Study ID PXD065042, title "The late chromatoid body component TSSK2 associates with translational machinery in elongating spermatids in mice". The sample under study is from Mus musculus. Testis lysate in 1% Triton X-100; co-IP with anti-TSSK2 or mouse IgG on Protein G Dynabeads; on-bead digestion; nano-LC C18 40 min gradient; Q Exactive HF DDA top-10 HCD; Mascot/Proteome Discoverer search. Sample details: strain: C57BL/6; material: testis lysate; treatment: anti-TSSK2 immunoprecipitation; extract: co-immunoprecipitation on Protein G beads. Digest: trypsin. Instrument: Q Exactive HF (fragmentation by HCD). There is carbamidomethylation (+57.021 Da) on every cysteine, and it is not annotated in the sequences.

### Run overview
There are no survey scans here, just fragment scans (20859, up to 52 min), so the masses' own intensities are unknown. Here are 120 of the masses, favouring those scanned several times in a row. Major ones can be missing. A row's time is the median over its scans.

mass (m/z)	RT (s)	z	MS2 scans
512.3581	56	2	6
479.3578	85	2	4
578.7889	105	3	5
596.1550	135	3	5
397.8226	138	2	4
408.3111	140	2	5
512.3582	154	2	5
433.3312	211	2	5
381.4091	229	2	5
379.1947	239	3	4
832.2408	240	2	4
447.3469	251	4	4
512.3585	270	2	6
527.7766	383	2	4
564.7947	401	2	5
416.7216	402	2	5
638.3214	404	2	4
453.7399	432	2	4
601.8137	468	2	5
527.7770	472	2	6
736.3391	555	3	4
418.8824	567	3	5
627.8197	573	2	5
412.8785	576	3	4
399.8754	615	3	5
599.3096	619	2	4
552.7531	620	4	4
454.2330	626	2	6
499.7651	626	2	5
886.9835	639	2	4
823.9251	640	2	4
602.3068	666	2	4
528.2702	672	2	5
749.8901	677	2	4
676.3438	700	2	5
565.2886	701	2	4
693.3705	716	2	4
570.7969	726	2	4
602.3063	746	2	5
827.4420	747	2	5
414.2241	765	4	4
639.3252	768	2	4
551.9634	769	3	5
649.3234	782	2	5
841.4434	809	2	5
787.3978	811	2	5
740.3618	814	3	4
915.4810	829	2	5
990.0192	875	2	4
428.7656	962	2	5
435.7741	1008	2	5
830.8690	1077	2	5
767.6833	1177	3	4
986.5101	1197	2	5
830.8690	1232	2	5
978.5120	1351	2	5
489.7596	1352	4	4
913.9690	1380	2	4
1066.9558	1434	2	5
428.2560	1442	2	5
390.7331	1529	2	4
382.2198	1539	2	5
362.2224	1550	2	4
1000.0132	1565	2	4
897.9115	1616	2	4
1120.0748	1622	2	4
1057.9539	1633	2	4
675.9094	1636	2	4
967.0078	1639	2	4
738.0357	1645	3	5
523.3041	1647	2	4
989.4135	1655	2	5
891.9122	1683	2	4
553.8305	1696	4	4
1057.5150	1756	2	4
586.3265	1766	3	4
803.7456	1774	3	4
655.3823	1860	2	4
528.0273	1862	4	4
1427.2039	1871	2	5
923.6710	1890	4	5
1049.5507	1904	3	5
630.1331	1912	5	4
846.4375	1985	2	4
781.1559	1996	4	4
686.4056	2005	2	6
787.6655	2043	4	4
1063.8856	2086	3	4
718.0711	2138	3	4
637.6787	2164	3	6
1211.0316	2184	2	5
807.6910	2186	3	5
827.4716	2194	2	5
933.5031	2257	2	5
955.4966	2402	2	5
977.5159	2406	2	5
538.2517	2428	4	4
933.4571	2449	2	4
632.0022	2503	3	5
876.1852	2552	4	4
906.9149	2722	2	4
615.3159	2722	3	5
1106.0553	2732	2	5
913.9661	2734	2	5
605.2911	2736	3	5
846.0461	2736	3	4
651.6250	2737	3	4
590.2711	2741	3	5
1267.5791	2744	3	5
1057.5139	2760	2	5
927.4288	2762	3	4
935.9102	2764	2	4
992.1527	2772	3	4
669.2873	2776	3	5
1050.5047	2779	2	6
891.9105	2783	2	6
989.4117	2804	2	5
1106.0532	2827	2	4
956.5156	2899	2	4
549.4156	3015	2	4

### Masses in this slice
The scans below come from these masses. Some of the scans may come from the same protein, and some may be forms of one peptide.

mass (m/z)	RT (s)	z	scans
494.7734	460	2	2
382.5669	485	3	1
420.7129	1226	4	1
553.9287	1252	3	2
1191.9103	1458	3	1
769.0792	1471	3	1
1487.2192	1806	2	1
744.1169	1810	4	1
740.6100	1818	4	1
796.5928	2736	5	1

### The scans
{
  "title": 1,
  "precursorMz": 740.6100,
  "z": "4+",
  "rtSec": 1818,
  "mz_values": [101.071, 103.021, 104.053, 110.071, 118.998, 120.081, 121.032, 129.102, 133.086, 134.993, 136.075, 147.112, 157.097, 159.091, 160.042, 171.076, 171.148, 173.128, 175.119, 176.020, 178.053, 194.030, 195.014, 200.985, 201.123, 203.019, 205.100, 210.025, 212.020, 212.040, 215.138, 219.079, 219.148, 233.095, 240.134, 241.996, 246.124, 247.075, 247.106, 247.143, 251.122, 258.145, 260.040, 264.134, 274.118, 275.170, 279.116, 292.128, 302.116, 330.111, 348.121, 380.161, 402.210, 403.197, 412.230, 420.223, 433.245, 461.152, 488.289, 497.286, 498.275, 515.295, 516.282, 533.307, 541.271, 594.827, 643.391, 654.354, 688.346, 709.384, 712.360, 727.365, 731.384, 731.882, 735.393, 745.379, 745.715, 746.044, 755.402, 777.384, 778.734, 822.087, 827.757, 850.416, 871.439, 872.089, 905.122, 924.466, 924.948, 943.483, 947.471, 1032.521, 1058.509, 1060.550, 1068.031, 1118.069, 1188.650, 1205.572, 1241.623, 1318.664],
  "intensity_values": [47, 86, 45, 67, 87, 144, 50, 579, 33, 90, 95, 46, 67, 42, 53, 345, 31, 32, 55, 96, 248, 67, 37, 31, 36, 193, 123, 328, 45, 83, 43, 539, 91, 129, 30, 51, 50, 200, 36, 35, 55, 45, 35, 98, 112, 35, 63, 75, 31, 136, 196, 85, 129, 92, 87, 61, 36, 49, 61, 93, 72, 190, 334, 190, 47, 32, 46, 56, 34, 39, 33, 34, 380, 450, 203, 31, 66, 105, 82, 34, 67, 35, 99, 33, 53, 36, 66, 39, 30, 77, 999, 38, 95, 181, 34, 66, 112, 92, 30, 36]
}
Best candidate: DMTMFVTASKDNTAKLFDSTTLEHQK
Reliability: near certain
Source protein: Eukaryotic translation initiation factor 3 subunit I (Eif3i, Q9QZD9)
Assignments: 147.112 (y(1) +K); 275.170 (y(2) +Q); 412.230 (y(3) +H); 541.271 (y(4) +E); 654.354 (y(5) +L); 755.402 (y(6) +T); 943.483 (y(8) +ST); 1058.509 (y(9) +D); 1205.572 (y(10) +F); 1318.664 (y(11) +L); 924.466 (y(16)^2); 688.346 (y(18)^3 +SK); 1118.069 (y(20)^2 +TA); 745.715 (y(20)^3); 778.734 (y(21)^3 +V); 827.757 (y(22)^3 +F); 871.439 (y(23)^3 +M); 905.122 (y(24)^3 +T); 247.075 (b(2) +DM); 348.121 (b(3) +T); 129.102 (y(1)-18); 258.145 (y(2)-17); 330.111 (b(3)-18); 461.152 (b(4)-18); 219.079 (a(2)); 380.161 (int. TMF); 101.071 (imm(Q)); 104.053 (imm(M)); 110.071 (imm(H)); 120.081 (imm(F)); 746.044 (y(20)^3 iso1)

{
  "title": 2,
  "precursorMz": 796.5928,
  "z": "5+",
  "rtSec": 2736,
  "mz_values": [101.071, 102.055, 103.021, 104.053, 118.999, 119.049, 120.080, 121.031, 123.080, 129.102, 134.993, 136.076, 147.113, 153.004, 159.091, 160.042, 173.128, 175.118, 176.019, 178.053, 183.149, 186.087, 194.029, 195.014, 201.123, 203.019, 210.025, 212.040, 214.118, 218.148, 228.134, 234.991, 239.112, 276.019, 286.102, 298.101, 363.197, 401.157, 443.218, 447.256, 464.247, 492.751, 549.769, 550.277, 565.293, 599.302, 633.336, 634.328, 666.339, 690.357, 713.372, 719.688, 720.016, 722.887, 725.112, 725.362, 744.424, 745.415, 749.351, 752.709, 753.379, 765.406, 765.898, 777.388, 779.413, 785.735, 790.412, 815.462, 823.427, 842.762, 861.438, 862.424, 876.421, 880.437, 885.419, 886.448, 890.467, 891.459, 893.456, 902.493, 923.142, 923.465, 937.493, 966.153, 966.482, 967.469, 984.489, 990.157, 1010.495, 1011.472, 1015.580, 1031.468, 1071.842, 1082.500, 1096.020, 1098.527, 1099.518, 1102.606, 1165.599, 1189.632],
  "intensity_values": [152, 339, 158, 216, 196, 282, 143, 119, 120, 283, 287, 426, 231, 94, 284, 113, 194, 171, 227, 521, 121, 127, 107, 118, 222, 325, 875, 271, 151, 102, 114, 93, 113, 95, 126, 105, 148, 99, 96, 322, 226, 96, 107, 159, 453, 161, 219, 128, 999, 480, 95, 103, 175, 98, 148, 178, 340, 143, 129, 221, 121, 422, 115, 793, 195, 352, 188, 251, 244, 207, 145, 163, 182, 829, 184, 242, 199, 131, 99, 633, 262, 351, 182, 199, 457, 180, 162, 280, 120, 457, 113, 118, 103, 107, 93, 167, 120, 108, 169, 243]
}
Best candidate: TFRTERPVNSAALSPNYDHVVLGGGQEAMDVTTTSTR selected as M+1
Reliability: likely
Other contenders: TFRTERPVNSAALSPNYDHVVLGGGQ[Deamidated]EAMDVTTTSTR, long shot
Source protein: Eukaryotic translation initiation factor 3 subunit I (Eif3i, Q9QZD9)
Assignments for the first candidate: 175.118 (y(1) +R); 363.197 (y(3) +ST); 464.247 (y(4) +T); 565.293 (y(5) +T); 666.339 (y(6) +T); 765.406 (y(7) +V); 880.437 (y(8) +D); 1011.472 (y(9) +M); 1082.500 (y(10) +A); 765.898 (b(14)^2); 1010.495 (b(18)^2); 719.688 (b(19)^3 +H); 752.709 (b(20)^3 +V); 785.735 (b(21)^3 +V); 823.427 (b(22)^3 +L); 861.438 (b(24)^3 +GG); 923.142 (b(26)^3 +GQ); 966.153 (b(27)^3 +E); 1071.842 (b(30)^3 +AMD); 862.424 (y(8)-18); 713.372 (b(13)-18^2); 228.134 (int. LGG); 101.071 (imm(Q)); 102.055 (imm(E)); 104.053 (imm(M)); 120.080 (imm(F)); 136.076 (imm(Y)); 720.016 (b(19)^3 iso1); 966.482 (b(27)^3 iso1)

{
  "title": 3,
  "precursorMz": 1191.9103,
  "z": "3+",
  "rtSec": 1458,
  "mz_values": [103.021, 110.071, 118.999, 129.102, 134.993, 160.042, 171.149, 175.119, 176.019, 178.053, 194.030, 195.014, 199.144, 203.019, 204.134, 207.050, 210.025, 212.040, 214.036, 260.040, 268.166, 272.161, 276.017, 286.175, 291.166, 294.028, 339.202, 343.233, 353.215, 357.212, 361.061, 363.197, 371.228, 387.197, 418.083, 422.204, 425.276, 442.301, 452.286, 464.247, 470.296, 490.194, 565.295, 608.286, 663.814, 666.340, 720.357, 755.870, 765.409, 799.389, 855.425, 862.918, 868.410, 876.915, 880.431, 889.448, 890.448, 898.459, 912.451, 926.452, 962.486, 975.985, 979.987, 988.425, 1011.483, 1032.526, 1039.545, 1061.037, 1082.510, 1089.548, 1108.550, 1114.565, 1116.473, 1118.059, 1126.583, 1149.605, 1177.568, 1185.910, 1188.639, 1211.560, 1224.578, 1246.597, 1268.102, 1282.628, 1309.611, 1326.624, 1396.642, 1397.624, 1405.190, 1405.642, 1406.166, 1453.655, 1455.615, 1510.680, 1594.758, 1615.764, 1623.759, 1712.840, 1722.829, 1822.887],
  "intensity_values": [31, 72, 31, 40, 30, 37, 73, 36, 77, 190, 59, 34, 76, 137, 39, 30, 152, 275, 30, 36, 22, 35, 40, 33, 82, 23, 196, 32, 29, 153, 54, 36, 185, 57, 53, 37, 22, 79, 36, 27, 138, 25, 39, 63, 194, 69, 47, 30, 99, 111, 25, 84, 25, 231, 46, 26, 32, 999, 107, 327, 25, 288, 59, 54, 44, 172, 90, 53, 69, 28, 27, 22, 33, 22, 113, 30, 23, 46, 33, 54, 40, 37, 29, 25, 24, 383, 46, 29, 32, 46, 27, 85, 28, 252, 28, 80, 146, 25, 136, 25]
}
Best candidate: TERPVNSAALSPNYDHVVLGGGQEAMDVTTTSTR
Reliability: near certain
Source protein: Eukaryotic translation initiation factor 3 subunit I (Eif3i, Q9QZD9)
Assignments: 175.119 (y(1) +R); 363.197 (y(3) +ST); 464.247 (y(4) +T); 565.295 (y(5) +T); 666.340 (y(6) +T); 765.409 (y(7) +V); 880.431 (y(8) +D); 1011.483 (y(9) +M); 1082.510 (y(10) +A); 1211.560 (y(11) +E); 1396.642 (y(13) +GQ); 1453.655 (y(14) +G); 1510.680 (y(15) +G); 1623.759 (y(16) +L); 1722.829 (y(17) +V); 979.987 (y(19)^2 +HV); 1224.578 (y(23)^2); 1268.102 (y(24)^2 +S); 387.197 (b(3) +TER); 855.425 (b(8)); 1039.545 (b(10) +AL); 1126.583 (b(11) +S); 1615.764 (b(15)); 876.915 (b(16)^2 +H); 975.985 (b(18)^2 +VV); 1032.526 (b(19)^2 +L); 1061.037 (b(20)^2 +G); 1089.548 (b(21)^2 +G); 1118.059 (b(22)^2 +G); 1246.597 (b(24)^2 +QE); 799.389 (b(15)-18^2); 868.410 (b(16)-17^2); 1185.910 (precursor-18^3); 272.161 (int. ALS); 490.194 (int. PNYD); 110.071 (imm(H))

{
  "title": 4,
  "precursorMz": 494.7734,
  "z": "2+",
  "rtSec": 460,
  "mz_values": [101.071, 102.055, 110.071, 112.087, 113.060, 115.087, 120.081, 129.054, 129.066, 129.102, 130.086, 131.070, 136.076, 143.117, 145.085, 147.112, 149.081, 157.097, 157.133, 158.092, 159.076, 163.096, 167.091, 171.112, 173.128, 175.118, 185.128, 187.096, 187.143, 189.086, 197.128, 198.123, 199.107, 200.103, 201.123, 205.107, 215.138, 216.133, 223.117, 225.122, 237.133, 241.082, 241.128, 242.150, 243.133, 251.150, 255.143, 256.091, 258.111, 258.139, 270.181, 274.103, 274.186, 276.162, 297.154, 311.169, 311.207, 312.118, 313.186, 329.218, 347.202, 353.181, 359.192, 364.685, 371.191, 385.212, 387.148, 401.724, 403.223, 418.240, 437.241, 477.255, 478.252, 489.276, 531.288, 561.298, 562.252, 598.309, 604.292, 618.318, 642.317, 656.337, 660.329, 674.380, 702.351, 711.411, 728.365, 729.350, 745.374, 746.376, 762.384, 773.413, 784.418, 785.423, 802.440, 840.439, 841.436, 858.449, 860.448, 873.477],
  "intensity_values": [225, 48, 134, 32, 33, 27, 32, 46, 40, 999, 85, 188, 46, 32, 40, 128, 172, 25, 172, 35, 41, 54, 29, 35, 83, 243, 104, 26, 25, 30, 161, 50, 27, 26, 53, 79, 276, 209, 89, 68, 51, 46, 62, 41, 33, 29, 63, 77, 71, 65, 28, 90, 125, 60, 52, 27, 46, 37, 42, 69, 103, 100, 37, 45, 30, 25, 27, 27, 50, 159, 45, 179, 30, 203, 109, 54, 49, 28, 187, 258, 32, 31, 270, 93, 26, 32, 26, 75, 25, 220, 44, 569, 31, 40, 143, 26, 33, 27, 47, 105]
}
Best candidate: SKLEQEVR
Reliability: near certain
Source protein: Intraflagellar transport protein 81 homolog (Ift81, O35594)
Assignments: 175.118 (y(1) +R); 274.186 (y(2) +V); 531.288 (y(4) +QE); 660.329 (y(5) +E); 773.413 (y(6) +L); 216.133 (b(2) +SK); 329.218 (b(3) +L); 158.092 (y(1)-17); 642.317 (y(5)-18); 198.123 (b(2)-18); 199.107 (b(2)-17); 311.207 (b(3)-18); 353.181 (int. LEQ-18); 371.191 (int. LEQ); 387.148 (int. EQE); 101.071 (imm(Q)); 102.055 (imm(E)); 112.087 (imm(R-17))
Apparently also in the isolation window: LAQIREEK, 2+, precursor 493.78. Ions: 147.112 (y(1)); 185.128 (b(2)); 313.186 (b(3)); 561.298 (y(4)); 674.380 (y(5)); 711.411 (b(6)); 802.440 (y(6)); 873.477 (y(7))

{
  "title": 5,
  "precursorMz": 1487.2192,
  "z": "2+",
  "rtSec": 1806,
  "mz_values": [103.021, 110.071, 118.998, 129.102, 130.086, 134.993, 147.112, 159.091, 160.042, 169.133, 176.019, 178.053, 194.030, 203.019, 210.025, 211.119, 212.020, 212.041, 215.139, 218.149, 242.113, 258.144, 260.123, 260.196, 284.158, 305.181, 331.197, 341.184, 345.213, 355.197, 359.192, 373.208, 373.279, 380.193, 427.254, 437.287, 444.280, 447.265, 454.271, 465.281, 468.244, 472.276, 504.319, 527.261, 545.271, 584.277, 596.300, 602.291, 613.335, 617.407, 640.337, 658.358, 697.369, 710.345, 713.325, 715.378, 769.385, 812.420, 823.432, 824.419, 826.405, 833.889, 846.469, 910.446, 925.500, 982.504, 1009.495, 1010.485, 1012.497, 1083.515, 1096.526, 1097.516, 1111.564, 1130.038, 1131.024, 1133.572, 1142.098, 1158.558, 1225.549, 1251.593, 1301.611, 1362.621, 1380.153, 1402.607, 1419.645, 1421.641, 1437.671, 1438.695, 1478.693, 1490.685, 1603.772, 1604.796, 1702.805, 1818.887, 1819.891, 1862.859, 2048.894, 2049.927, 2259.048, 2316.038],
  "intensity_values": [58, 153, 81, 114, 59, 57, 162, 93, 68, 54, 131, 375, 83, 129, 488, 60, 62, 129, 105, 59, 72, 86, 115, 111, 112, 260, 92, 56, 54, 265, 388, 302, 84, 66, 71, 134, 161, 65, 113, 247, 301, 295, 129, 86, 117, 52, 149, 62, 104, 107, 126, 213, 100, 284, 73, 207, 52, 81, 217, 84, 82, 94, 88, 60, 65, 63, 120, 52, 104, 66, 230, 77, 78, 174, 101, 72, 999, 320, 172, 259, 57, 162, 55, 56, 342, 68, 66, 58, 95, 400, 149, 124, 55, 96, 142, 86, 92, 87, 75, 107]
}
Best candidate: ITSAVWGPLGECVIAGHESGELNQYSAK
Reliability: near certain
Source protein: Eukaryotic translation initiation factor 3 subunit I (Eif3i, Q9QZD9)
Assignments: 147.112 (y(1) +K); 218.149 (y(2) +A); 305.181 (y(3) +S); 468.244 (y(4) +Y); 596.300 (y(5) +Q); 710.345 (y(6) +N); 823.432 (y(7) +L); 1009.495 (y(9) +GE); 1096.526 (y(10) +S); 1225.549 (y(11) +E); 1362.621 (y(12) +H); 1419.645 (y(13) +G); 1490.685 (y(14) +A); 1603.772 (y(15) +I); 1862.859 (y(17) +CV); 2048.894 (y(19) +GE); 2259.048 (y(21) +PL); 1130.038 (y(21)^2); 1158.558 (y(22)^2 +G); 1251.593 (y(23)^2 +W); 1380.153 (y(26)^2 +SAV); 215.139 (b(2) +IT); 373.208 (b(4) +SA); 472.276 (b(5) +V); 658.358 (b(6) +W); 715.378 (b(7) +G); 812.420 (b(8) +P); 925.500 (b(9) +L); 1111.564 (b(11) +GE); 129.102 (y(1)-18); 130.086 (y(1)-17); 1402.607 (y(13)-17); 284.158 (b(3)-18); 355.197 (b(4)-18); 454.271 (b(5)-18); 640.337 (b(6)-18); 697.369 (b(7)-18); 345.213 (a(4)); 444.280 (a(5)); 1478.693 (precursor-17^2); 242.113 (int. TSA-18); 258.144 (int. SAV); 260.123 (int. TSA); 359.192 (int. TSAV); 110.071 (imm(H)); 159.091 (imm(W))

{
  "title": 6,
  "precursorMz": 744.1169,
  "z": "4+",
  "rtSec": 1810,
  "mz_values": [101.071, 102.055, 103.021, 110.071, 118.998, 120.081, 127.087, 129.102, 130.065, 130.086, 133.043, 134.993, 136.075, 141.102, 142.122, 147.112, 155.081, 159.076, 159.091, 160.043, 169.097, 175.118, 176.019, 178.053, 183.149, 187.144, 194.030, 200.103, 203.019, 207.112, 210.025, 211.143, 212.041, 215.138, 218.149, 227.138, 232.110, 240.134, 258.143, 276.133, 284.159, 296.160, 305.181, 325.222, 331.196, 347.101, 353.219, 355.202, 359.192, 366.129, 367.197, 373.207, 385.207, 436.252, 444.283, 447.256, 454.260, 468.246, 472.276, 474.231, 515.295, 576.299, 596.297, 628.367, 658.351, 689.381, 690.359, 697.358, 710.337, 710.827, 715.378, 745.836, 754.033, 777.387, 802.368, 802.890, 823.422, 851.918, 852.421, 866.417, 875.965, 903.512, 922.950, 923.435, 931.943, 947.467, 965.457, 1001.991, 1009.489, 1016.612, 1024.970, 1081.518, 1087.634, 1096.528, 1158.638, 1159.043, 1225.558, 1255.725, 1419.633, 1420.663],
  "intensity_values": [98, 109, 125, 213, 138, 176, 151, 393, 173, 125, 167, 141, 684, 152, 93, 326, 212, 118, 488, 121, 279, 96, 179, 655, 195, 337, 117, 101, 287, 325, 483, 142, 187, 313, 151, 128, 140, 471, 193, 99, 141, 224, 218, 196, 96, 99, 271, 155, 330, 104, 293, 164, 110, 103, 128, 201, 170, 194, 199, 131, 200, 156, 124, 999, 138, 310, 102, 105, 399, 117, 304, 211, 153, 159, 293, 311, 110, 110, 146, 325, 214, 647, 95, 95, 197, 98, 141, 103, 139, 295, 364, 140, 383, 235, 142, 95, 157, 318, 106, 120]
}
The same neutral mass as scan 5, at another charge and at about the same time. Recurring here: that scan's y(4), y(5), y(6), y(7), y(9), y(10), y(11) and y(13).
Best candidate: ITSAVWGPLGECVIAGHESGELNQYSAK
Reliability: near certain
Source protein: Eukaryotic translation initiation factor 3 subunit I (Eif3i, Q9QZD9)
Assignments: 147.112 (y(1) +K); 218.149 (y(2) +A); 305.181 (y(3) +S); 468.246 (y(4) +Y); 596.297 (y(5) +Q); 710.337 (y(6) +N); 823.422 (y(7) +L); 1009.489 (y(9) +GE); 1096.528 (y(10) +S); 1225.558 (y(11) +E); 1419.633 (y(13) +GH); 745.836 (y(14)^2 +A); 851.918 (y(16)^2 +VI); 931.943 (y(17)^2 +C); 1024.970 (y(19)^2 +GE); 1081.518 (y(20)^2 +L); 215.138 (b(2) +IT); 373.207 (b(4) +SA); 472.276 (b(5) +V); 658.351 (b(6) +W); 715.378 (b(7) +G); 129.102 (y(1)-18); 130.086 (y(1)-17); 922.950 (y(17)-18^2); 923.435 (y(17)-17^2); 284.159 (b(3)-18); 355.202 (b(4)-18); 454.260 (b(5)-18); 697.358 (b(7)-18); 187.144 (a(2)); 444.283 (a(5)); 240.134 (int. SAV-18); 258.143 (int. SAV); 347.101 (int. GEC); 359.192 (int. TSAV); 101.071 (imm(Q)); 102.055 (imm(E)); 110.071 (imm(H)); 133.043 (imm(C(cam))); 136.075 (imm(Y)); 159.091 (imm(W)); 852.421 (y(16)^2 iso1)

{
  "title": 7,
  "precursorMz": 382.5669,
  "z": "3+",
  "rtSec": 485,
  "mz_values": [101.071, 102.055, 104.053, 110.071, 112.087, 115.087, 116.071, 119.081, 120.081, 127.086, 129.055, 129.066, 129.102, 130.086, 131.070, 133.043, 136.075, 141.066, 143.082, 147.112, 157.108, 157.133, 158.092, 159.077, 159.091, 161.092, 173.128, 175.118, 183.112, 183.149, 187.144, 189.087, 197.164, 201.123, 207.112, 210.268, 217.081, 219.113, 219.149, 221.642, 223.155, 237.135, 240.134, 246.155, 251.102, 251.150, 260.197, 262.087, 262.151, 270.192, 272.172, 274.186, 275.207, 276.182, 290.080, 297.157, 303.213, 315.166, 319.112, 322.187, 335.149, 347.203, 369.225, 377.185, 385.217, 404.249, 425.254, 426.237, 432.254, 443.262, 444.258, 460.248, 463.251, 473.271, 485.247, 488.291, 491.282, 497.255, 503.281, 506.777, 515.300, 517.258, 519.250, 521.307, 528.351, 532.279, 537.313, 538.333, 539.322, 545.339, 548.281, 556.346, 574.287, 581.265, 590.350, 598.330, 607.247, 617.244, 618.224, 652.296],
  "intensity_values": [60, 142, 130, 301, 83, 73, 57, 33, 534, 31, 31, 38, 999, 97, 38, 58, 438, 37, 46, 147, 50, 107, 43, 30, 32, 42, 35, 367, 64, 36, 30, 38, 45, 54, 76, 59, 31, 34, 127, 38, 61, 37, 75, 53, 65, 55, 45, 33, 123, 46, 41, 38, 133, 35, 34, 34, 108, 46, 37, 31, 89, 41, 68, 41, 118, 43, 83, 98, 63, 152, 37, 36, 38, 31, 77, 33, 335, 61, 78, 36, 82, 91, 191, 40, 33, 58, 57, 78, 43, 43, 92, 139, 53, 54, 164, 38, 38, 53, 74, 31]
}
Best candidate: KLNSLVSEKK
Reliability: near certain
Source protein: Intraflagellar transport protein 81 homolog (Ift81, O35594)
Assignments: 147.112 (y(1) +K); 275.207 (y(2) +K); 404.249 (y(3) +E); 491.282 (y(4) +S); 590.350 (y(5) +V); 443.262 (b(4)); 556.346 (b(5) +L); 129.102 (y(1)-18); 130.086 (y(1)-17); 473.271 (y(4)-18); 425.254 (b(4)-18); 426.237 (b(4)-17); 538.333 (b(5)-18); 539.322 (b(5)-17); 528.351 (a(5)); 102.055 (imm(E))

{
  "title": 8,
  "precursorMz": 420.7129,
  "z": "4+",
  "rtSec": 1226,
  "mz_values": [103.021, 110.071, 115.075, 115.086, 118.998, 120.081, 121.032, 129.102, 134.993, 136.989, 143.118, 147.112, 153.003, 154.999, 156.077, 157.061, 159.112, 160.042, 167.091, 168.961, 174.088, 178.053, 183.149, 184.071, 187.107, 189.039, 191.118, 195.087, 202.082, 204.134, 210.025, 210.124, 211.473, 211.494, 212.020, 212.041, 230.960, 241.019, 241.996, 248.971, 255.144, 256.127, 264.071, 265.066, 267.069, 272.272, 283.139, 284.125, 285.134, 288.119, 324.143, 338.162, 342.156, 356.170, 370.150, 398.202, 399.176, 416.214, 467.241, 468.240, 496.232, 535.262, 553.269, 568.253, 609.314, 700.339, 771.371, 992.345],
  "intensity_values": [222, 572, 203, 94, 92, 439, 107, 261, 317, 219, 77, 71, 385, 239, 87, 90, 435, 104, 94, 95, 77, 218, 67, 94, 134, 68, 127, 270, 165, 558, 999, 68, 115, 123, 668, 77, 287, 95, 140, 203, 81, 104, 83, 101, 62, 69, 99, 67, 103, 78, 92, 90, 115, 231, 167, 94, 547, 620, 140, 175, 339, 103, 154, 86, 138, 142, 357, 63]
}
Best candidate: GHFGPINSVAFHPDGK
Reliability: near certain
Source protein: Eukaryotic translation initiation factor 3 subunit I (Eif3i, Q9QZD9)
Assignments: 147.112 (y(1) +K); 204.134 (y(2) +G); 416.214 (y(4) +PD); 553.269 (y(5) +H); 700.339 (y(6) +F); 771.371 (y(7) +A); 195.087 (b(2) +GH); 342.156 (b(3) +F); 399.176 (b(4) +G); 496.232 (b(5) +P); 609.314 (b(6) +I); 129.102 (y(1)-18); 187.107 (y(2)-17); 398.202 (y(4)-18); 535.262 (y(5)-18); 324.143 (b(3)-18); 167.091 (a(2)); 356.170 (int. AFH); 110.071 (imm(H)); 120.081 (imm(F))

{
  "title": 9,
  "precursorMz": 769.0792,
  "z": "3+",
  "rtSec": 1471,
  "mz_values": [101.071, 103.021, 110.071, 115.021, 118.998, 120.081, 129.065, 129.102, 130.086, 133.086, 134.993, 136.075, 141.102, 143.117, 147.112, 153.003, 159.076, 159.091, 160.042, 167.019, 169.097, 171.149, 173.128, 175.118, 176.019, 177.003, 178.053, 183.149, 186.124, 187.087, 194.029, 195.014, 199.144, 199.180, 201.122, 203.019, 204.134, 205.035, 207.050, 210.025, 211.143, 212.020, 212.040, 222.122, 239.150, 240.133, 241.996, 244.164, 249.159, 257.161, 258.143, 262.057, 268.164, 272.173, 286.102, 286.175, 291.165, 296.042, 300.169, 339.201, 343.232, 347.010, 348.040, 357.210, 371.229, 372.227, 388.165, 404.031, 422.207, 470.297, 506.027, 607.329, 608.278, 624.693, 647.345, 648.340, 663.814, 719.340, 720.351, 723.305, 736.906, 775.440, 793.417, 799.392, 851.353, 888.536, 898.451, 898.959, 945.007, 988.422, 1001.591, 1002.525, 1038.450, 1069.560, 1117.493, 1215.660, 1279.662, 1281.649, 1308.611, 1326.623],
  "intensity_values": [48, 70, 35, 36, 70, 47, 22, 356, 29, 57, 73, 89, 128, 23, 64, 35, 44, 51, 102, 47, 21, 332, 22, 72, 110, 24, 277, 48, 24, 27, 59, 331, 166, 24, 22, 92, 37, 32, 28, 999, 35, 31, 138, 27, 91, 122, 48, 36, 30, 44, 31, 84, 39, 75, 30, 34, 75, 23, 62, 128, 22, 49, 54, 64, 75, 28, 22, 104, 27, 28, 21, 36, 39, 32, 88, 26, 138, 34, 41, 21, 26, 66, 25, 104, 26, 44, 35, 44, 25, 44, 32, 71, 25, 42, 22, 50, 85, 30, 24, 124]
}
Best candidate: LWDCETGKQLALLKTNSAVR selected as M+2
Reliability: very likely
Source protein: Eukaryotic translation initiation factor 3 subunit I (Eif3i, Q9QZD9)
Assignments: 175.118 (y(1) +R); 647.345 (y(6)); 775.440 (y(7) +K); 945.007 (y(17)^2); 1002.525 (y(18)^2 +D); 300.169 (b(2) +LW); 257.161 (y(2)-17); 272.173 (a(2)); 101.071 (imm(Q)); 159.091 (imm(W))

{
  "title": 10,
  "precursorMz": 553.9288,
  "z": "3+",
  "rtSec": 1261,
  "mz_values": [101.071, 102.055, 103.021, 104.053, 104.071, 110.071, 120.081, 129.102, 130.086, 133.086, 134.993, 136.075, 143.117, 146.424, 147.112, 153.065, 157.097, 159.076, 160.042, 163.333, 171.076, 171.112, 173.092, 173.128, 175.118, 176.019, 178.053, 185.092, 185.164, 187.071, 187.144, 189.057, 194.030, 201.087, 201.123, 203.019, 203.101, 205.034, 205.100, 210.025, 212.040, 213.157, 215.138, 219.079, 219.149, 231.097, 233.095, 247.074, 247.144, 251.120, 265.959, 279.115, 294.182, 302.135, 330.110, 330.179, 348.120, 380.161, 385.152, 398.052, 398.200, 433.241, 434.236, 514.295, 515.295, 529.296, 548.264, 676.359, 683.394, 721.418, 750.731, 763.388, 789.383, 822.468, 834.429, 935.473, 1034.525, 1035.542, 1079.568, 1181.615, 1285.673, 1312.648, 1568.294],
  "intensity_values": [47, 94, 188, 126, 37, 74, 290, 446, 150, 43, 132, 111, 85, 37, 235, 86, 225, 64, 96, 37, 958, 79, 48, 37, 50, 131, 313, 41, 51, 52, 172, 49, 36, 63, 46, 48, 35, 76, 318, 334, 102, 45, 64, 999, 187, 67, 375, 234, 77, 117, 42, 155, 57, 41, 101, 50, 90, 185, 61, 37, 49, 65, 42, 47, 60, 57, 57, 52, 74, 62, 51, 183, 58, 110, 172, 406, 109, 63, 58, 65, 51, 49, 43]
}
Compared with scan 1, this peptide measures about 1299.65 Da lighter. Recurring here: that scan's b(2), b(3) and y(1).
Best candidate: DMTMFVTASKDNTAK
Reliability: near certain
Source protein: Eukaryotic translation initiation factor 3 subunit I (Eif3i, Q9QZD9)
Assignments: 147.112 (y(1) +K); 433.241 (y(4) +NTA); 548.264 (y(5) +D); 676.359 (y(6) +K); 763.388 (y(7) +S); 834.429 (y(8) +A); 935.473 (y(9) +T); 1181.615 (y(11) +FV); 1312.648 (y(12) +M); 247.074 (b(2) +DM); 348.120 (b(3) +T); 129.102 (y(1)-18); 130.086 (y(1)-17); 201.123 (y(2)-17); 330.110 (b(3)-18); 219.079 (a(2)); 380.161 (int. TMF); 104.053 (imm(M)); 120.081 (imm(F))
Apparently also in the isolation window: TLKGETTTEAVDAATAEKVFK, 4+, precursor 553.29. Ions: 215.138 (b(2)); 294.182 (y(2)); 529.296 (b(5)); 721.418 (y(6)); 822.468 (y(7)); 1079.568 (y(10))

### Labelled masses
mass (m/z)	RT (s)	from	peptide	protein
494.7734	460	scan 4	SKLEQEVR	Ift81
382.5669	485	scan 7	KLNSLVSEKK	Ift81
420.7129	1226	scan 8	GHFGPINSVAFHPDGK	Eif3i
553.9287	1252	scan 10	DMTMFVTASKDNTAK	Eif3i
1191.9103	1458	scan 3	TERPVNSAALSPNYDHVVLGGGQEAMDVTTTSTR	Eif3i
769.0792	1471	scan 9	LWDCETGKQLALLKTNSAVR selected as M+2	Eif3i
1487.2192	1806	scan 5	ITSAVWGPLGECVIAGHESGELNQYSAK	Eif3i
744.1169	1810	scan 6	ITSAVWGPLGECVIAGHESGELNQYSAK	Eif3i
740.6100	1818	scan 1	DMTMFVTASKDNTAKLFDSTTLEHQK	Eif3i
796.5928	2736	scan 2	TFRTERPVNSAALSPNYDHVVLGGGQEAMDVTTTSTR selected as M+1 (modification uncertain)	Eif3i

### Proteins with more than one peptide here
- Scans 1, 2, 3, 5, 6, 8, 9 and 10: 7 peptides of Eukaryotic translation initiation factor 3 subunit I (Eif3i, Q9QZD9). These scans cover residues 78-97, 149-176, 199-261 and 283-298 of its 325 residues.
- Scans 4 and 7: 2 peptides of Intraflagellar transport protein 81 homolog (Ift81, O35594). These scans cover residues 492-501 and 544-551 of its 676 residues.